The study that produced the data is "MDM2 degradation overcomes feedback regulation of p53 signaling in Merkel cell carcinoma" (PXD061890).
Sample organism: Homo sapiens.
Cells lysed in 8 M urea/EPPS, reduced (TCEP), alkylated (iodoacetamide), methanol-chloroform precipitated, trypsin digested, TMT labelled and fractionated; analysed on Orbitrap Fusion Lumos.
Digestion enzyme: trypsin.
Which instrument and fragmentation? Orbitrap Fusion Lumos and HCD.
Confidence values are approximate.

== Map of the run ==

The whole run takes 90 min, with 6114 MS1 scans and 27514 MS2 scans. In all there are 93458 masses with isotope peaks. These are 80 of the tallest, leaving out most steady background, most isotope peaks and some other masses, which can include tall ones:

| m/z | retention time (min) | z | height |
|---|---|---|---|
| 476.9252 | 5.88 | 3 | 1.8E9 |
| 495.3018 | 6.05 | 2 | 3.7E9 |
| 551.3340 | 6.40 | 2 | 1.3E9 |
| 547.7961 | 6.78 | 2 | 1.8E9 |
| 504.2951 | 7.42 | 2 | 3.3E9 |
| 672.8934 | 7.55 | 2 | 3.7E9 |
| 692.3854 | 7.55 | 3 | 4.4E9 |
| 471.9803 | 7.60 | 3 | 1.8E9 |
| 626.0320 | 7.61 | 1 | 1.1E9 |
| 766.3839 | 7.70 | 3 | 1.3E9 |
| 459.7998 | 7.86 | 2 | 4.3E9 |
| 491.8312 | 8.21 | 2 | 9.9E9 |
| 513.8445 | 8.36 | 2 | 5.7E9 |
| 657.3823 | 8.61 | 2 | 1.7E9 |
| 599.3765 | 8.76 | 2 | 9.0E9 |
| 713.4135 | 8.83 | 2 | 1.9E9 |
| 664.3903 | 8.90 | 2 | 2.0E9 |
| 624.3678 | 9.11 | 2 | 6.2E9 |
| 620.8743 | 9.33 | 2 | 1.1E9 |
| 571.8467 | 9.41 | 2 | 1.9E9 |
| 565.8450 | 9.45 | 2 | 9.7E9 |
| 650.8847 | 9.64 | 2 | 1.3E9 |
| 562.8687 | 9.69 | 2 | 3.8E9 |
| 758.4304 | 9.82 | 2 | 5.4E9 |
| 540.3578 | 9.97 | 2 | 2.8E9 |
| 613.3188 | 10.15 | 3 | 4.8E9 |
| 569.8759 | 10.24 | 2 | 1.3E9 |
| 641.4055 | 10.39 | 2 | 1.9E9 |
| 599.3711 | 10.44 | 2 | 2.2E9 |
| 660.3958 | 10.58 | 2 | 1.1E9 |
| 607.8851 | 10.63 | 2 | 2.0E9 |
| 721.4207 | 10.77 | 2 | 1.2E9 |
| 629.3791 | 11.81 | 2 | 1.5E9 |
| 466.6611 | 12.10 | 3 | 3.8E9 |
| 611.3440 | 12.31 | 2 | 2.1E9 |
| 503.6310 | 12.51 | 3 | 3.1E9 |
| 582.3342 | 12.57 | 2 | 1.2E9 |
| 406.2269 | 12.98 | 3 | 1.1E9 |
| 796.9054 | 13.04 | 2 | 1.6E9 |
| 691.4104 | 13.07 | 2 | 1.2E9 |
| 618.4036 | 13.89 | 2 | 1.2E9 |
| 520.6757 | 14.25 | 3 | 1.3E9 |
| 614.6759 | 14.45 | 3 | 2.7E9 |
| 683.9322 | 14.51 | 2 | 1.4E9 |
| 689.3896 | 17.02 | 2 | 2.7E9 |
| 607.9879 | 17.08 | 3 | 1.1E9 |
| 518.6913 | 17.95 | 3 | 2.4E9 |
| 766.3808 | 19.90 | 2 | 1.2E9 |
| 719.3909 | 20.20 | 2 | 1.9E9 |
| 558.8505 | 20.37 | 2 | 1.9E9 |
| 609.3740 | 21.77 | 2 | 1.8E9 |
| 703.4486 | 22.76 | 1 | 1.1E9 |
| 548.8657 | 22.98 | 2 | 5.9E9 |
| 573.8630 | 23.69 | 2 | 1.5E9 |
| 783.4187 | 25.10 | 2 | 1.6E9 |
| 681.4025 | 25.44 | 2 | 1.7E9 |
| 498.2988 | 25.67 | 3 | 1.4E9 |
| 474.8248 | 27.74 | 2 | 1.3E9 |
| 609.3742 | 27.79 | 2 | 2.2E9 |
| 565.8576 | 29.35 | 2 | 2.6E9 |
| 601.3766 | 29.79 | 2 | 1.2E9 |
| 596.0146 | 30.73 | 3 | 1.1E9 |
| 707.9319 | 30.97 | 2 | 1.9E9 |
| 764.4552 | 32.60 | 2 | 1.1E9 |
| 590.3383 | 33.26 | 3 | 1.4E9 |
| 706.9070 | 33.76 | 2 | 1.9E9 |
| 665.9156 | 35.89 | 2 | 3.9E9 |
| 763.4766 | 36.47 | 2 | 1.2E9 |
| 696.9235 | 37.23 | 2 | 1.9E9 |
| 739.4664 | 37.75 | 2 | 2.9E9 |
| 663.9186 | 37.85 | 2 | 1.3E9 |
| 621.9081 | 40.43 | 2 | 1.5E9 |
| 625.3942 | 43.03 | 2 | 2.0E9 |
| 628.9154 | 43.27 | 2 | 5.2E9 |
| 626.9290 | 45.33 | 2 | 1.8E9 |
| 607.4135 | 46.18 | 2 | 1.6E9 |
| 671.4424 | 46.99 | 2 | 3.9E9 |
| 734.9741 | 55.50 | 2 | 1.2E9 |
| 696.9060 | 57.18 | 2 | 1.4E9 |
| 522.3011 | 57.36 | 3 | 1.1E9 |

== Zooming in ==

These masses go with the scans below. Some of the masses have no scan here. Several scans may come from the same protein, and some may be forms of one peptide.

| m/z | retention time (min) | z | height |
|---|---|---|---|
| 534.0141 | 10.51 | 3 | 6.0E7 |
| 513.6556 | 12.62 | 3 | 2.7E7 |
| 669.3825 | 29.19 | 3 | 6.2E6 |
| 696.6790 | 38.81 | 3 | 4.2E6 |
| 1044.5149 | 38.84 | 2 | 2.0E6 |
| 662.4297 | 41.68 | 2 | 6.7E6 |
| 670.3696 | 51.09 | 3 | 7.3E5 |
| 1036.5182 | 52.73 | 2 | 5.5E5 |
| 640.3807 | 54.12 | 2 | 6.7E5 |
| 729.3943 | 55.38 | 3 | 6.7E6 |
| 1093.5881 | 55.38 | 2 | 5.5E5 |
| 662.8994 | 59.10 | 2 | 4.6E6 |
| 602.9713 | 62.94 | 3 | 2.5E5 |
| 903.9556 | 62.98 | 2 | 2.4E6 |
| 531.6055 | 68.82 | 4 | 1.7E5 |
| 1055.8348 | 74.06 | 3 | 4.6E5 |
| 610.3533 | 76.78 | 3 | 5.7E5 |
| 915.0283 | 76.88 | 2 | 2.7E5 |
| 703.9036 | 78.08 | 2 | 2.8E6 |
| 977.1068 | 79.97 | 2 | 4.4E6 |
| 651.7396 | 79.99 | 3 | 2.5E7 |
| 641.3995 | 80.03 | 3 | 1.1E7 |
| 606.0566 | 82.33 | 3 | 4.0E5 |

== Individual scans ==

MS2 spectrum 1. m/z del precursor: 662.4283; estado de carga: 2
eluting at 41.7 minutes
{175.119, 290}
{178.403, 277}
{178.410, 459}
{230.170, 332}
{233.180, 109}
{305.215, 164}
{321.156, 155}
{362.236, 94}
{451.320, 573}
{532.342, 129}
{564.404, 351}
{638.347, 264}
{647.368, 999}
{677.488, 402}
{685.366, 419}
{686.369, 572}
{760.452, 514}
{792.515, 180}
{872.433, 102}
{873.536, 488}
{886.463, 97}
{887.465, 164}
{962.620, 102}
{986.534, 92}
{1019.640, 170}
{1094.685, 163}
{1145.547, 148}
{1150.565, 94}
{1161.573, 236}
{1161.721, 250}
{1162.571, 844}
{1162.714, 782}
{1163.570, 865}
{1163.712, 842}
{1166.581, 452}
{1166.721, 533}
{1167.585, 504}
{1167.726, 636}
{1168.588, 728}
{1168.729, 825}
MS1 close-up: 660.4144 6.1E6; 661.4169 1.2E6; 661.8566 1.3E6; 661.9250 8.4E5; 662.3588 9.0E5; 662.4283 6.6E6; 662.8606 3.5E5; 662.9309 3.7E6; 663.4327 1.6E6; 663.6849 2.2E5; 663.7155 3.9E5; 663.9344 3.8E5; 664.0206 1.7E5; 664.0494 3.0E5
Peaks accounted for:
- b(4), 647.368
- y(1), 451.320
- b(5), 760.452
- b(6), 873.536
- y(3), 677.488
- y(2), 564.404
- y(4), 792.515
- cleaved tag, 305.215
- b(3), 532.342
- y(6), 962.620
- b(1), 362.236
Best match: (+304.21)-GGLDIIK(+304.21), 90%; alternatively (+304.21)-GGLDILK(+304.21), 5%
I/L variants: identical fragment masses.

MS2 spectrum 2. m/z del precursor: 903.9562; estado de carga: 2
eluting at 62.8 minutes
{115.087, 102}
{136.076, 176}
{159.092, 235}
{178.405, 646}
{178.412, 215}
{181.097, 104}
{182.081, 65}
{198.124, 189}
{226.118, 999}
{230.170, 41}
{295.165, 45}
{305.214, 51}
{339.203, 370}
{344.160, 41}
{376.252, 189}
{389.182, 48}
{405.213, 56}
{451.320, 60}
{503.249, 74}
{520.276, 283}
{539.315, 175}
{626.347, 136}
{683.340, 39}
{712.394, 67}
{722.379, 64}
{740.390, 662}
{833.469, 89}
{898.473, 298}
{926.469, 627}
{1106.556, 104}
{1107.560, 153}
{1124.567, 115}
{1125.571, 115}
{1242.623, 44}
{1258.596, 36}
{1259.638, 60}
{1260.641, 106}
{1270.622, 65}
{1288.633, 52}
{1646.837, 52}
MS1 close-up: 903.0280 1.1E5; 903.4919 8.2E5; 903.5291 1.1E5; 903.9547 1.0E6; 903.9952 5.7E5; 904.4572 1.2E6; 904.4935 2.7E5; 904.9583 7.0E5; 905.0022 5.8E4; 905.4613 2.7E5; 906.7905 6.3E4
Peaks accounted for:
- internal PQ, 226.118
- b(4), 740.390
- b(5), 926.469
- internal PQL, 339.203
- a(5), 898.473
- y(4), 520.276
- immonium W, 159.092
- internal PQ-CO, 198.124
- b(1), 376.252
- immonium Y, 136.076
- b(2), 539.315
- b(3), 626.347
- b(7) iso1, 1125.571
- b(7), 1124.567
- b(7)-H2O, 1106.556
- y(4)-NH3, 503.249
- a(4), 712.394
- y(1), 182.081
- b(4)-H2O, 722.379
- y(3)-H2O, 405.213
- cleaved tag, 305.214
- internal YPQ, 389.182
- y(2), 295.165
- y(5), 683.340
Best match: (+304.21)-AYSNWPTYPQLY, 99%

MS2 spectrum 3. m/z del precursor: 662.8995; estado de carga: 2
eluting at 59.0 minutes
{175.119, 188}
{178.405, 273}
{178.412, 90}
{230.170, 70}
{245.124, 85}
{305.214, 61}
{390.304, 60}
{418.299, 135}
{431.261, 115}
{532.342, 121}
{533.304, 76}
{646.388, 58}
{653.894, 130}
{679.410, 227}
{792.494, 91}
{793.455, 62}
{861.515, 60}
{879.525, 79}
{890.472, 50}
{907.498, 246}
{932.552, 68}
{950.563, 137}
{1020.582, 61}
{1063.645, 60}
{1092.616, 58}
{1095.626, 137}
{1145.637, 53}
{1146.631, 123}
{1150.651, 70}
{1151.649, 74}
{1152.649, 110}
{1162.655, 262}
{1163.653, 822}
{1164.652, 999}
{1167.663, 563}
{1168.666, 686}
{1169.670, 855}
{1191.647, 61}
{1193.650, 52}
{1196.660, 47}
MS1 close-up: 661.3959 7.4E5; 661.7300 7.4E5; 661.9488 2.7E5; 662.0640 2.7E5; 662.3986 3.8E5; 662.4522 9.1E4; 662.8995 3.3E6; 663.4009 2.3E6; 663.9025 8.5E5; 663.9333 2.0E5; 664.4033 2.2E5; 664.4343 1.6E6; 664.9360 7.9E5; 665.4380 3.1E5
Peaks accounted for:
- y(8), 907.498
- y(1), 175.119
- b(6), 950.563
- b(1), 418.299
- precursor-H2O++, 653.894
- b(2), 532.342
- b(5), 879.525
- b(6)-H2O, 932.552
- y(7), 793.455
- cleaved tag, 305.214
- a(1), 390.304
- b(5)-H2O, 861.515
- y(8)-NH3, 890.472
Best match: (+304.21)-LNLYAASLR, 95%

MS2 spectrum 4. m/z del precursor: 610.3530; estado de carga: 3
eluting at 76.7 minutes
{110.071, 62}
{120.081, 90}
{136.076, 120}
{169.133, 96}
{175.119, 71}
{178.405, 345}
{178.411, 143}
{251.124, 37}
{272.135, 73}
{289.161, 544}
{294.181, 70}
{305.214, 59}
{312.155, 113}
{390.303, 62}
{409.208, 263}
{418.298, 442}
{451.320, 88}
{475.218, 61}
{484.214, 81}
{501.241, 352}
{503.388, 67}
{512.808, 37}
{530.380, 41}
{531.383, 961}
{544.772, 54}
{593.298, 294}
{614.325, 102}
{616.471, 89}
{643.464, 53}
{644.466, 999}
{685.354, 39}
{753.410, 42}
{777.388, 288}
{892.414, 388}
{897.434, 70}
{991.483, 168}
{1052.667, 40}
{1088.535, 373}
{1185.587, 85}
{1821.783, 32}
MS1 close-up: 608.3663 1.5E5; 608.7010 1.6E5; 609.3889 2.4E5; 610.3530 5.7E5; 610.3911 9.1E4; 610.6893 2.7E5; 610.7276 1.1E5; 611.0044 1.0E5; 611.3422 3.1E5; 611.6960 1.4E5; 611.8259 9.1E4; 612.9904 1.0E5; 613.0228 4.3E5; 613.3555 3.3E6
Peaks accounted for:
- b(3), 644.466
- b(2), 531.383
- y(2), 289.161
- b(1), 418.298
- y(7), 892.414
- y(9), 1088.535
- y(4), 501.241
- y(10)++, 593.298
- y(6), 777.388
- internal PPVD, 409.208
- y(8), 991.483
- immonium Y, 136.076
- internal PVD, 312.155
- y(5), 614.325
- a(3), 616.471
- y(10), 1185.587
- y(4)-NH3, 484.214
- y(2)-NH3, 272.135
- y(1), 175.119
- internal PPV, 294.181
- a(2), 503.388
- a(1), 390.303
- internal PVDY, 475.218
- cleaved tag, 305.214
- y(9)++, 544.772
- b(7), 1052.667
- internal PPVDYL, 685.354
- y(4)++, 251.124
Best match: (+304.21)-LIIPPVDYLPDNR, 99%

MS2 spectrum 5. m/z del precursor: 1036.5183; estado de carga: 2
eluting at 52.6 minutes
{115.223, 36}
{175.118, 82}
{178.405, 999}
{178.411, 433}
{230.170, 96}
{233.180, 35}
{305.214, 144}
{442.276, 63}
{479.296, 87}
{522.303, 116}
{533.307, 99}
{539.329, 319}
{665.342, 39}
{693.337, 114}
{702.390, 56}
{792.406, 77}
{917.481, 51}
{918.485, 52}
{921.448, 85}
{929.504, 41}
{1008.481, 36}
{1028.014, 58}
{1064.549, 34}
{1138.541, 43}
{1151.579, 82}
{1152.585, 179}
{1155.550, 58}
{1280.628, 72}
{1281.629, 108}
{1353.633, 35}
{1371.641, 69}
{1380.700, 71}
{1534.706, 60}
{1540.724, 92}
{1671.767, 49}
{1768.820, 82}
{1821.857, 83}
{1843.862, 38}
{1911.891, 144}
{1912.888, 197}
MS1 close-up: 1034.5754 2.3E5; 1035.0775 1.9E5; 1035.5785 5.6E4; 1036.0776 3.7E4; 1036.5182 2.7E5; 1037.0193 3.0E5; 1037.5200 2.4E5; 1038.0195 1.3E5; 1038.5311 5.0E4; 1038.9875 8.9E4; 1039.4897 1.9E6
Peaks accounted for:
- y(5), 539.329
- cleaved tag, 305.214
- y(5)-NH3, 522.303
- b(3), 693.337
- y(11) iso1, 1281.629
- b(2), 533.307
- b(5), 921.448
- y(1), 175.118
- y(10), 1151.579
- b(4), 792.406
- y(11), 1280.628
- y(4), 442.276
- b(7), 1155.550
- y(6), 702.390
- y(8) iso1, 918.485
- y(8), 917.481
- a(3), 665.342
- b(6), 1008.481
- y(9), 1064.549
Best match: (+304.21)-PMC(+57.02)VESFSQYPPLGR, 99%

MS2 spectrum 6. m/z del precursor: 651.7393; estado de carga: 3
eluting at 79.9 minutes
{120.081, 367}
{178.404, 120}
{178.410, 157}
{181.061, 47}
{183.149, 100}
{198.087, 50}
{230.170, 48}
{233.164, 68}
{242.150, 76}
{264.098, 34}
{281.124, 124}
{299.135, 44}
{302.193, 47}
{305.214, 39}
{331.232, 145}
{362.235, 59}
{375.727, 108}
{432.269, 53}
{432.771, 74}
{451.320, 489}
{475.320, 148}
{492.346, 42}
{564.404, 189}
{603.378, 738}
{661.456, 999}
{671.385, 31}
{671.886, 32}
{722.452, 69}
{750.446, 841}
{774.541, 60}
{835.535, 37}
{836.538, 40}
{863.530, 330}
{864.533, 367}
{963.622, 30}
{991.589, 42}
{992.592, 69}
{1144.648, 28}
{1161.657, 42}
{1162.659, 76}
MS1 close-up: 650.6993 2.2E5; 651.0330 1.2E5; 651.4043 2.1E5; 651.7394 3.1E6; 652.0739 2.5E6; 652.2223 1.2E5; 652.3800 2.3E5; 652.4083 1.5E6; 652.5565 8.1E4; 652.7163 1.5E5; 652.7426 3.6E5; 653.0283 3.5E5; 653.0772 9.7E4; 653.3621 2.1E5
Peaks accounted for:
- y(3), 661.456
- b(4), 750.446
- b(3), 603.378
- y(1), 451.320
- immonium F, 120.081
- b(5), 863.530
- y(2), 564.404
- b(2), 475.320
- y(3)++, 331.232
- internal LQ, 242.150
- a(4), 722.452
- y(4), 774.541
- b(1), 362.235
- b(8)-H2O, 1161.657
- b(6), 991.589
- cleaved tag, 305.214
- a(5), 835.535
Best match: (+304.21)-GLQFIQSTLPLK(+304.21), 99%

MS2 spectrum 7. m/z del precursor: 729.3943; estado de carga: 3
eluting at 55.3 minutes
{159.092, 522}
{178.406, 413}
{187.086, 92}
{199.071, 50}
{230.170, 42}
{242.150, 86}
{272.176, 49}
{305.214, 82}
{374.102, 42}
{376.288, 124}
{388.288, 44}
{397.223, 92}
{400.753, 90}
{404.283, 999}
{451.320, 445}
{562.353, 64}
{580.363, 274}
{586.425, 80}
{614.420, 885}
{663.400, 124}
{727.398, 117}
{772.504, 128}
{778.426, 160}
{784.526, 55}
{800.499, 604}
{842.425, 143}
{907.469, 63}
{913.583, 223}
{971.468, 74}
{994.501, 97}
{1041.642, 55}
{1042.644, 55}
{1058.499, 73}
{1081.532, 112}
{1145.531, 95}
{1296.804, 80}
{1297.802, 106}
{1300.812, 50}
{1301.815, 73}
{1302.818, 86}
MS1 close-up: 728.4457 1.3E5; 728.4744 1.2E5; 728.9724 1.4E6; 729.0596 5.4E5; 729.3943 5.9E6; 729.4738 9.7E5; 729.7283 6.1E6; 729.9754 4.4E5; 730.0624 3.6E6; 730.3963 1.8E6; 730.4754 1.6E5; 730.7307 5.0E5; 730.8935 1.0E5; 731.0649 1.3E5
Peaks accounted for:
- b(1), 404.283
- b(3), 614.420
- b(4), 800.499
- immonium W, 159.092
- y(1), 451.320
- y(2), 580.363
- b(5), 913.583
- y(4)-CH4SO, 778.426
- y(4), 842.425
- a(4), 772.504
- a(1), 376.288
- y(3)-CH4SO, 663.400
- y(3), 727.398
- y(7)-CH4SO, 1081.532
- y(6)-CH4SO, 994.501
- y(7), 1145.531
- internal PLW, 397.223
- internal LQ, 242.150
- cleaved tag, 305.214
- a(3), 586.425
- y(5), 971.468
- y(6), 1058.499
- y(2)-H2O, 562.353
- y(5)-CH4SO, 907.469
- b(6) iso1, 1042.644
- b(6), 1041.642
Best match: (+304.21)-VPLWLQSSEDM(+15.99)EK(+304.21), 99%

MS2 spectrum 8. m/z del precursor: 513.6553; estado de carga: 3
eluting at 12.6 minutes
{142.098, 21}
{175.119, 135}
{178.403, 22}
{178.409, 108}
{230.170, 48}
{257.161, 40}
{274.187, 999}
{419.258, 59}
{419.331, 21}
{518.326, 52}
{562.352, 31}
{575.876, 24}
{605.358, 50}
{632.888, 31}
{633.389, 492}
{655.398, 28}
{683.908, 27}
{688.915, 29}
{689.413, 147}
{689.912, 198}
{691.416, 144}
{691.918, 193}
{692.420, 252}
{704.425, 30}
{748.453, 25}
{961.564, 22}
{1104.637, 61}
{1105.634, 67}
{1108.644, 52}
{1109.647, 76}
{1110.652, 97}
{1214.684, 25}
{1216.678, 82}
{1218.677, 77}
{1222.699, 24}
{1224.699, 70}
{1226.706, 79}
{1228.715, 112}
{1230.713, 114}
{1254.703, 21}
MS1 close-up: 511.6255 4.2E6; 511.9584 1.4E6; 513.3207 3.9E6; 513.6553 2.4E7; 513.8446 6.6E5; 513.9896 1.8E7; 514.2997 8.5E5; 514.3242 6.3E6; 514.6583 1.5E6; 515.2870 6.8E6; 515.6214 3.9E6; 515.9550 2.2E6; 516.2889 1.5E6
Peaks accounted for:
- y(1), 175.119
- b(1), 419.258
- b(2), 518.326
- b(3), 605.358
- b(4), 704.425
Best match: (+304.21)-NVSVK(+304.21)DIR, 80%

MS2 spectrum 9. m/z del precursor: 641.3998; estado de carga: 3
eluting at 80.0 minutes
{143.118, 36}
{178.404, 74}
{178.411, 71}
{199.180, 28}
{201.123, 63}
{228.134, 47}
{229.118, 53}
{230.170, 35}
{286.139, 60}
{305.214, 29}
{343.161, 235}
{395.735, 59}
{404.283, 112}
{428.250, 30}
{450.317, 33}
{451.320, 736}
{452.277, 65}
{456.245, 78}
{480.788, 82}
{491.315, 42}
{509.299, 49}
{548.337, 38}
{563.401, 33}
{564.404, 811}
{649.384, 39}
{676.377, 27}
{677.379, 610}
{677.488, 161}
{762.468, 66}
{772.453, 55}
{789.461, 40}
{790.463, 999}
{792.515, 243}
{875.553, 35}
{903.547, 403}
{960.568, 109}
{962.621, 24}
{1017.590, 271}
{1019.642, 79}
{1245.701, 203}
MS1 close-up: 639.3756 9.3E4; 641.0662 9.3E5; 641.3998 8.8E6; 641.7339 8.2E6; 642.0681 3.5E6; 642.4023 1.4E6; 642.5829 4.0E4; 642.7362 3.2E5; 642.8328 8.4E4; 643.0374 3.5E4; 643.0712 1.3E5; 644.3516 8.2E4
Against scan 1, this peptide measures about 598.34 Da heavier. Shared peaks include scan 1's y(1), y(2), y(3), y(4) and y(6). Shifted by that mass: that scan's b(1) to 960.568 (b(7) here), b(4) to 1245.701 (b(10) here).
Peaks accounted for:
- b(5), 790.463
- y(2), 564.404
- y(1), 451.320
- b(4), 677.379
- b(6), 903.547
- b(8), 1017.590
- y(4), 792.515
- internal GGLD, 343.161
- b(10), 1245.701
- y(3), 677.488
- b(1), 404.283
- b(7), 960.568
- y(7), 1019.642
- a(5), 762.468
- internal LD-CO, 201.123
- internal GLD, 286.139
- b(5)-H2O, 772.453
- internal LD, 229.118
- internal IGG, 228.134
- b(2), 491.315
- a(4), 649.384
- b(3), 548.337
- a(6), 875.553
- cleaved tag, 305.214
- y(6), 962.621
Best match: (+304.21)-VSGELIGGLDIIK(+304.21), 99%

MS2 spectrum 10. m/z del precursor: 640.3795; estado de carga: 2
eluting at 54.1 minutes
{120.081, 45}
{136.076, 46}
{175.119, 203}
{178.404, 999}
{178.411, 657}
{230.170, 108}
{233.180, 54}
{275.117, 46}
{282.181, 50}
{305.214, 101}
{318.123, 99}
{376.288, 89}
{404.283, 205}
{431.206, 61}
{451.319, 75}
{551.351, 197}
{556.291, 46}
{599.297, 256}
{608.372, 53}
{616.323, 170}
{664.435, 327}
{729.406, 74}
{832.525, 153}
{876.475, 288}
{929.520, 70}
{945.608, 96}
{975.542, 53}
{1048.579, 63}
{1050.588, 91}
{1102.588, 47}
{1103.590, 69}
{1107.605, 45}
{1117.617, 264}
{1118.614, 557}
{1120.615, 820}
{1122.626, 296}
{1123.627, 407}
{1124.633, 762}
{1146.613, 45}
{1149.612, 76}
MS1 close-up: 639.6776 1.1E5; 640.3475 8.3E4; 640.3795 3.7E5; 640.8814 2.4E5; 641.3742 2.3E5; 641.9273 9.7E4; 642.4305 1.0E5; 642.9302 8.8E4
Peaks accounted for:
- b(3), 664.435
- y(7), 876.475
- y(5)-NH3, 599.297
- b(1), 404.283
- y(1), 175.119
- b(2), 551.351
- y(5), 616.323
- b(5), 832.525
- cleaved tag, 305.214
- y(2)-NH3, 318.123
- b(6), 945.608
- a(1), 376.288
- y(6), 729.406
- y(3)-NH3, 431.206
- internal LPA, 282.181
- immonium F, 120.081
Best match: (+304.21)-VFLPALC(+57.02)R, 99%

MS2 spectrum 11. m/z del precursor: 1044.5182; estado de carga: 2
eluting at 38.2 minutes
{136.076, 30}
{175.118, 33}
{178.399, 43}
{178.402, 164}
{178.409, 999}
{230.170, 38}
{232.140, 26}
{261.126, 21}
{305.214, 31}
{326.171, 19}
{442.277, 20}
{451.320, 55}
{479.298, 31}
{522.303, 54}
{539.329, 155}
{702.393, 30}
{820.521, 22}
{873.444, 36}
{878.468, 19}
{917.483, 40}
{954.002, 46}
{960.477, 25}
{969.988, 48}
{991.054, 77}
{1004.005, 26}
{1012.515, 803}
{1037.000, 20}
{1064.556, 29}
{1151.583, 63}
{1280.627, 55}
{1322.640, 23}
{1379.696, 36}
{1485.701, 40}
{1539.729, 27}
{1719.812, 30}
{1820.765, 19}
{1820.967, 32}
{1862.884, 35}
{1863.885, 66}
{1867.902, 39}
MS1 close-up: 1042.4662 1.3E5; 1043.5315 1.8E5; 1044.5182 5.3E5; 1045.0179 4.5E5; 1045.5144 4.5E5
Compared with scan 5, this peptide measures about 16.00 Da heavier. Shared peaks include that scan's y(1), y(4), y(5), y(6), y(8), y(9), y(10) and y(11).
Peaks accounted for:
- precursor-CH4SO++, 1012.515
- y(5), 539.329
- y(10), 1151.583
- y(11), 1280.627
- y(5)-NH3, 522.303
- y(8), 917.483
- b(10)-CH4SO, 1485.701
- b(5)-CH4SO, 873.444
- y(12), 1379.696
- y(1), 175.118
- cleaved tag, 305.214
- y(6), 702.393
- immonium Y, 136.076
- y(9), 1064.556
- y(13), 1539.729
- y(2), 232.140
- b(6)-CH4SO, 960.477
- b(9)-CH4SO, 1322.640
- y(4), 442.277
Best match: (+304.21)-PM(+15.99)C(+57.02)VESFSQYPPLGR, 98%

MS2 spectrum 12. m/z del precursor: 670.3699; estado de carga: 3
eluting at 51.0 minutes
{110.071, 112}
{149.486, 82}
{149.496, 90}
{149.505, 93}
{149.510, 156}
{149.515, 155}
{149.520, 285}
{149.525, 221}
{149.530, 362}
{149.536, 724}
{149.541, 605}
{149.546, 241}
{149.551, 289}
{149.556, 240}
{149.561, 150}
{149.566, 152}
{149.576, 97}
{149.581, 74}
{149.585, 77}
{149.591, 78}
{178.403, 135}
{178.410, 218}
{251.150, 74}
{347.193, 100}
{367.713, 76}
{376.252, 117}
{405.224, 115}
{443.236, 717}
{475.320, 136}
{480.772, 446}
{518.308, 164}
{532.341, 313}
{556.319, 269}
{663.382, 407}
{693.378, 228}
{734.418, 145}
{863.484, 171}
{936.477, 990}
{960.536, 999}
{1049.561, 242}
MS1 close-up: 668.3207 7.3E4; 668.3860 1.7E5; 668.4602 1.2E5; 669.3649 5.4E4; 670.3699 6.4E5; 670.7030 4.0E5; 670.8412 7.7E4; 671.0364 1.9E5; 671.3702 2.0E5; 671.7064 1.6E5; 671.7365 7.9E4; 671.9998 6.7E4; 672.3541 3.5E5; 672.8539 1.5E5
Peaks accounted for:
- y(10), 960.536
- b(7), 936.477
- y(5), 443.236
- y(10)++, 480.772
- b(4), 663.382
- b(3), 532.341
- y(6), 556.319
- b(8), 1049.561
- y(7), 693.378
- y(9), 863.484
- internal PGLHL, 518.308
- b(5), 734.418
- b(2), 475.320
- b(1), 376.252
- internal PGLH, 405.224
- immonium H, 110.071
- y(7)++, 347.193
- internal LH, 251.150
Best match: (+304.21)-AVGMASDIPGLHLPGGGR, 99%

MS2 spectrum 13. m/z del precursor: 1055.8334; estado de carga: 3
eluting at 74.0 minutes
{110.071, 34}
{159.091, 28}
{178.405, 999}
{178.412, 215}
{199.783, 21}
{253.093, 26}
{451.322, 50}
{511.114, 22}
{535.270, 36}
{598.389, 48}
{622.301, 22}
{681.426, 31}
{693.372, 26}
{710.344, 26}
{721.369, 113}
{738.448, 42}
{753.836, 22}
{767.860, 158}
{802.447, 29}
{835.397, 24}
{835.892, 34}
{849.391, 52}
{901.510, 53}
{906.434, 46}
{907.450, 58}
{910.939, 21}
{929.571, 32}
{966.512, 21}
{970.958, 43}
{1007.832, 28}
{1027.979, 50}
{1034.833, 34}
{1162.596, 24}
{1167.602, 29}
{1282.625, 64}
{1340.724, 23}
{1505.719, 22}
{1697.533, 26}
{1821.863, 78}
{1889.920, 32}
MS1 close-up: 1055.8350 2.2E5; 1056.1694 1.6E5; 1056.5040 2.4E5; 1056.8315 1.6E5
Peaks accounted for:
- b(10)++, 767.860
- b(4), 721.369
- b(8), 1282.625
- b(5), 907.450
- y(5)-CH4SO, 901.510
- b(11)++, 849.391
- y(1), 451.322
- y(2), 598.389
- y(4)-CH4SO, 738.448
- b(2), 535.270
- immonium H, 110.071
- y(3)-CH4SO, 681.426
- b(7), 1167.602
- y(4), 802.447
- immonium W, 159.091
- a(4), 693.372
- b(9)++, 710.344
- y(7)-CH4SO, 1162.596
- b(3), 622.301
Best match: (+304.21)-DDSVWFLDHDYLENM(+15.99)YGM(+15.99)FK(+304.21), 99%

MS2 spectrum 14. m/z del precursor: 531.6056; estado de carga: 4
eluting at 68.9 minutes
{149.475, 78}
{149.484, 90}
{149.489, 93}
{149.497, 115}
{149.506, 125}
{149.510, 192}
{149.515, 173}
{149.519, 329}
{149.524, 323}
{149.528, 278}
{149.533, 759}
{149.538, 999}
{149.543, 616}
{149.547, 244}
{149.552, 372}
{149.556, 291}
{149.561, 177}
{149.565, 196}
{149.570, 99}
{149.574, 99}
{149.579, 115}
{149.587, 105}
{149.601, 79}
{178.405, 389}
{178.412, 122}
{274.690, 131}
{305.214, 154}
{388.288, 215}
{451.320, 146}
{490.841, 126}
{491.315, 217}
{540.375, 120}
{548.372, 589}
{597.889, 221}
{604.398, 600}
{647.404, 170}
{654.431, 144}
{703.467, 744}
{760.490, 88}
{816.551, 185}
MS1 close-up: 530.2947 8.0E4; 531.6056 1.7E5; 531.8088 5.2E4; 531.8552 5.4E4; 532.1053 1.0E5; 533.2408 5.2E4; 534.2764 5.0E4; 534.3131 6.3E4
Peaks accounted for:
- b(4), 703.467
- b(3), 604.398
- y(2), 548.372
- y(5)++, 597.889
- b(2), 491.315
- b(5), 816.551
- internal DVK(+304.21), 647.404
- cleaved tag, 305.214
- y(1), 451.320
- y(6)++, 654.431
- y(2)++, 274.690
- y(3)++, 490.841
- y(4)++, 540.375
- internal IDVK(+304.21), 760.490
Best match: (+304.21)-SVLVIIDVK(+304.21)PK(+304.21), 99%

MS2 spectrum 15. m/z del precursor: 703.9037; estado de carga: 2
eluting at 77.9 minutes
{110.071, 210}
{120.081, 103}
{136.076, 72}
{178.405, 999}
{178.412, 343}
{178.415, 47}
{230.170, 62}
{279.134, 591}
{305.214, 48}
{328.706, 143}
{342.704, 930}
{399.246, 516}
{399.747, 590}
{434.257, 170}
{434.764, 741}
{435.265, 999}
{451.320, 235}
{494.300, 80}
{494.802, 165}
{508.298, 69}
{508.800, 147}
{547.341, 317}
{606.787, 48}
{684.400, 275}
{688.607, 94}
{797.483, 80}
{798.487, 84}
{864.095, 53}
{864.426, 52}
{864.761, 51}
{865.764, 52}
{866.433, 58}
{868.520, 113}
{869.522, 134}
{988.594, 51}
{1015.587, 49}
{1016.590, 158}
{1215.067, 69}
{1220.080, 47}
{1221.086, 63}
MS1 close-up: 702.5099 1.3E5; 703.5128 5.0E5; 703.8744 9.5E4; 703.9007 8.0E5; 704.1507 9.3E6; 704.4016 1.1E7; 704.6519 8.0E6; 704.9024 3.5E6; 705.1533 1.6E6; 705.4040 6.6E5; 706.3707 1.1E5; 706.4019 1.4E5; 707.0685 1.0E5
Peaks accounted for:
- b(5)++, 434.764
- y(2), 279.134
- b(4)++, 399.246
- b(2), 547.341
- b(3), 684.400
- immonium H, 110.071
- b(1), 434.257
- b(5), 868.520
- immonium F, 120.081
- b(4), 797.483
- immonium Y, 136.076
- b(6)++, 508.298
- b(6), 1015.587
- cleaved tag, 305.214
Best match: (+304.21)-EIHLAFLPY, 99%

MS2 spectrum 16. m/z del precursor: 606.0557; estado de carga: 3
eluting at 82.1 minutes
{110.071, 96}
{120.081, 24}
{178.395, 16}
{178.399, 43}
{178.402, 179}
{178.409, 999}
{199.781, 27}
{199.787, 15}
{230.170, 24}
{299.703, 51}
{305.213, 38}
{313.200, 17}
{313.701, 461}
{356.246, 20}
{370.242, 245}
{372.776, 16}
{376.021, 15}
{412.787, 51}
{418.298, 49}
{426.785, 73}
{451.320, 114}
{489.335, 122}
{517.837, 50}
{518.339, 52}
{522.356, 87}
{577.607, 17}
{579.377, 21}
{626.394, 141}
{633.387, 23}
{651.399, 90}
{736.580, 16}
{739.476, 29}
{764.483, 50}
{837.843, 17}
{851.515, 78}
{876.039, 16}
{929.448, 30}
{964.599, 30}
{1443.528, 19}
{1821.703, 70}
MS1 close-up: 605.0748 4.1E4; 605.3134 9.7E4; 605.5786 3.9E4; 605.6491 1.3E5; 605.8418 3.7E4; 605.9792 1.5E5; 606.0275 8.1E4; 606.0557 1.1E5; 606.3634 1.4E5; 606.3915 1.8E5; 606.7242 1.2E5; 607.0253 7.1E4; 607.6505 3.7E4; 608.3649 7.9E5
Peaks accounted for:
- b(3)++, 313.701
- b(4)++, 370.242
- b(3), 626.394
- b(2), 489.335
- y(1), 451.320
- immonium H, 110.071
- y(3), 651.399
- y(2), 522.356
- y(5), 851.515
- b(5)++, 426.785
- b(7)-H2O++ iso1, 518.339
- b(7)-H2O++, 517.837
- y(4), 764.483
- b(1), 418.298
- cleaved tag, 305.213
- y(6), 964.599
- b(4), 739.476
- y(3)-H2O, 633.387
Best match: (+304.21)-LAHLILSLEAK(+304.21), 99%

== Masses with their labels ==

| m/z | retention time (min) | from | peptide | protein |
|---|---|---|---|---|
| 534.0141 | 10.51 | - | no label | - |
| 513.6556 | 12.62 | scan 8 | (+304.21)-NVSVK(+304.21)DIR (uncertain) | EEF1A2, if the peptide is right |
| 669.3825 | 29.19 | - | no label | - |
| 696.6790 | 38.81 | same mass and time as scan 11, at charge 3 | (+304.21)-PM(+15.99)C(+57.02)VESFSQYPPLGR | EEF1A2 |
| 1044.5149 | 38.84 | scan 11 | (+304.21)-PM(+15.99)C(+57.02)VESFSQYPPLGR | EEF1A2 |
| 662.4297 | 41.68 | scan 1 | (+304.21)-GGLDIIK(+304.21) | GLRX3 (or a close relative) |
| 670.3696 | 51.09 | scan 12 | (+304.21)-AVGMASDIPGLHLPGGGR | GBF1 |
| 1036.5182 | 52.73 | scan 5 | (+304.21)-PMC(+57.02)VESFSQYPPLGR | EEF1A2 |
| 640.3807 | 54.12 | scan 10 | (+304.21)-VFLPALC(+57.02)R | RPL7A |
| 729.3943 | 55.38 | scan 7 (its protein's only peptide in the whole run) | (+304.21)-VPLWLQSSEDM(+15.99)EK(+304.21) | OSBPL3 (rests on one peptide) |
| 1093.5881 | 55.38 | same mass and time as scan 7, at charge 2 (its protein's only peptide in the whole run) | (+304.21)-VPLWLQSSEDM(+15.99)EK(+304.21) | OSBPL3 (rests on one peptide) |
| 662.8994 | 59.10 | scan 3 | (+304.21)-LNLYAASLR | GBF1 |
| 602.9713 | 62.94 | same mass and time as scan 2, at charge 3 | (+304.21)-AYSNWPTYPQLY | GLRX3 |
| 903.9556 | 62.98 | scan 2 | (+304.21)-AYSNWPTYPQLY | GLRX3 |
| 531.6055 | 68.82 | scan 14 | (+304.21)-SVLVIIDVK(+304.21)PK(+304.21) | PSMD7 |
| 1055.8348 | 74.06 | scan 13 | (+304.21)-DDSVWFLDHDYLENM(+15.99)YGM(+15.99)FK(+304.21) | PSMD7 |
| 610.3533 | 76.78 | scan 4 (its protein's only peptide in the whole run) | (+304.21)-LIIPPVDYLPDNR | USP6NL (rests on one peptide) |
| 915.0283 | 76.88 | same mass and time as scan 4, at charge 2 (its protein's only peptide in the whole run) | (+304.21)-LIIPPVDYLPDNR | USP6NL (rests on one peptide) |
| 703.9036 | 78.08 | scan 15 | (+304.21)-EIHLAFLPY | STXBP2 |
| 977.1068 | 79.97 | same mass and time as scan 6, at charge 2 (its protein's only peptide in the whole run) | (+304.21)-GLQFIQSTLPLK(+304.21) | ZC3H7B (rests on one peptide) |
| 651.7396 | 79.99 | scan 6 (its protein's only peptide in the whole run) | (+304.21)-GLQFIQSTLPLK(+304.21) | ZC3H7B (rests on one peptide) |
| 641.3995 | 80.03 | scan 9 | (+304.21)-VSGELIGGLDIIK(+304.21) | GLRX3 |
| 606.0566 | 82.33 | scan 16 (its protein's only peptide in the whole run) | (+304.21)-LAHLILSLEAK(+304.21) | OTUD7A (or a close relative) (rests on one peptide) |

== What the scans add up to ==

- Scans 1, 2 and 9: 3 peptides of Glutaredoxin-3 (GLRX3, O76003). These scans cover residues 205-217 and 295-306 of its 335 residues. 1 of the peptides could also come from a close relative.
- Scans 3 and 12: 2 peptides of Golgi-specific brefeldin A-resistance guanine nucleotide exchange factor 1 (GBF1, Q92538). These scans cover residues 471-479 and 635-652 of its 1860 residues.
- Scans 13 and 14: 2 peptides of 26S proteasome non-ATPase regulatory subunit 7 (PSMD7, P51665). These scans cover residues 64-83 and 119-129 of its 324 residues.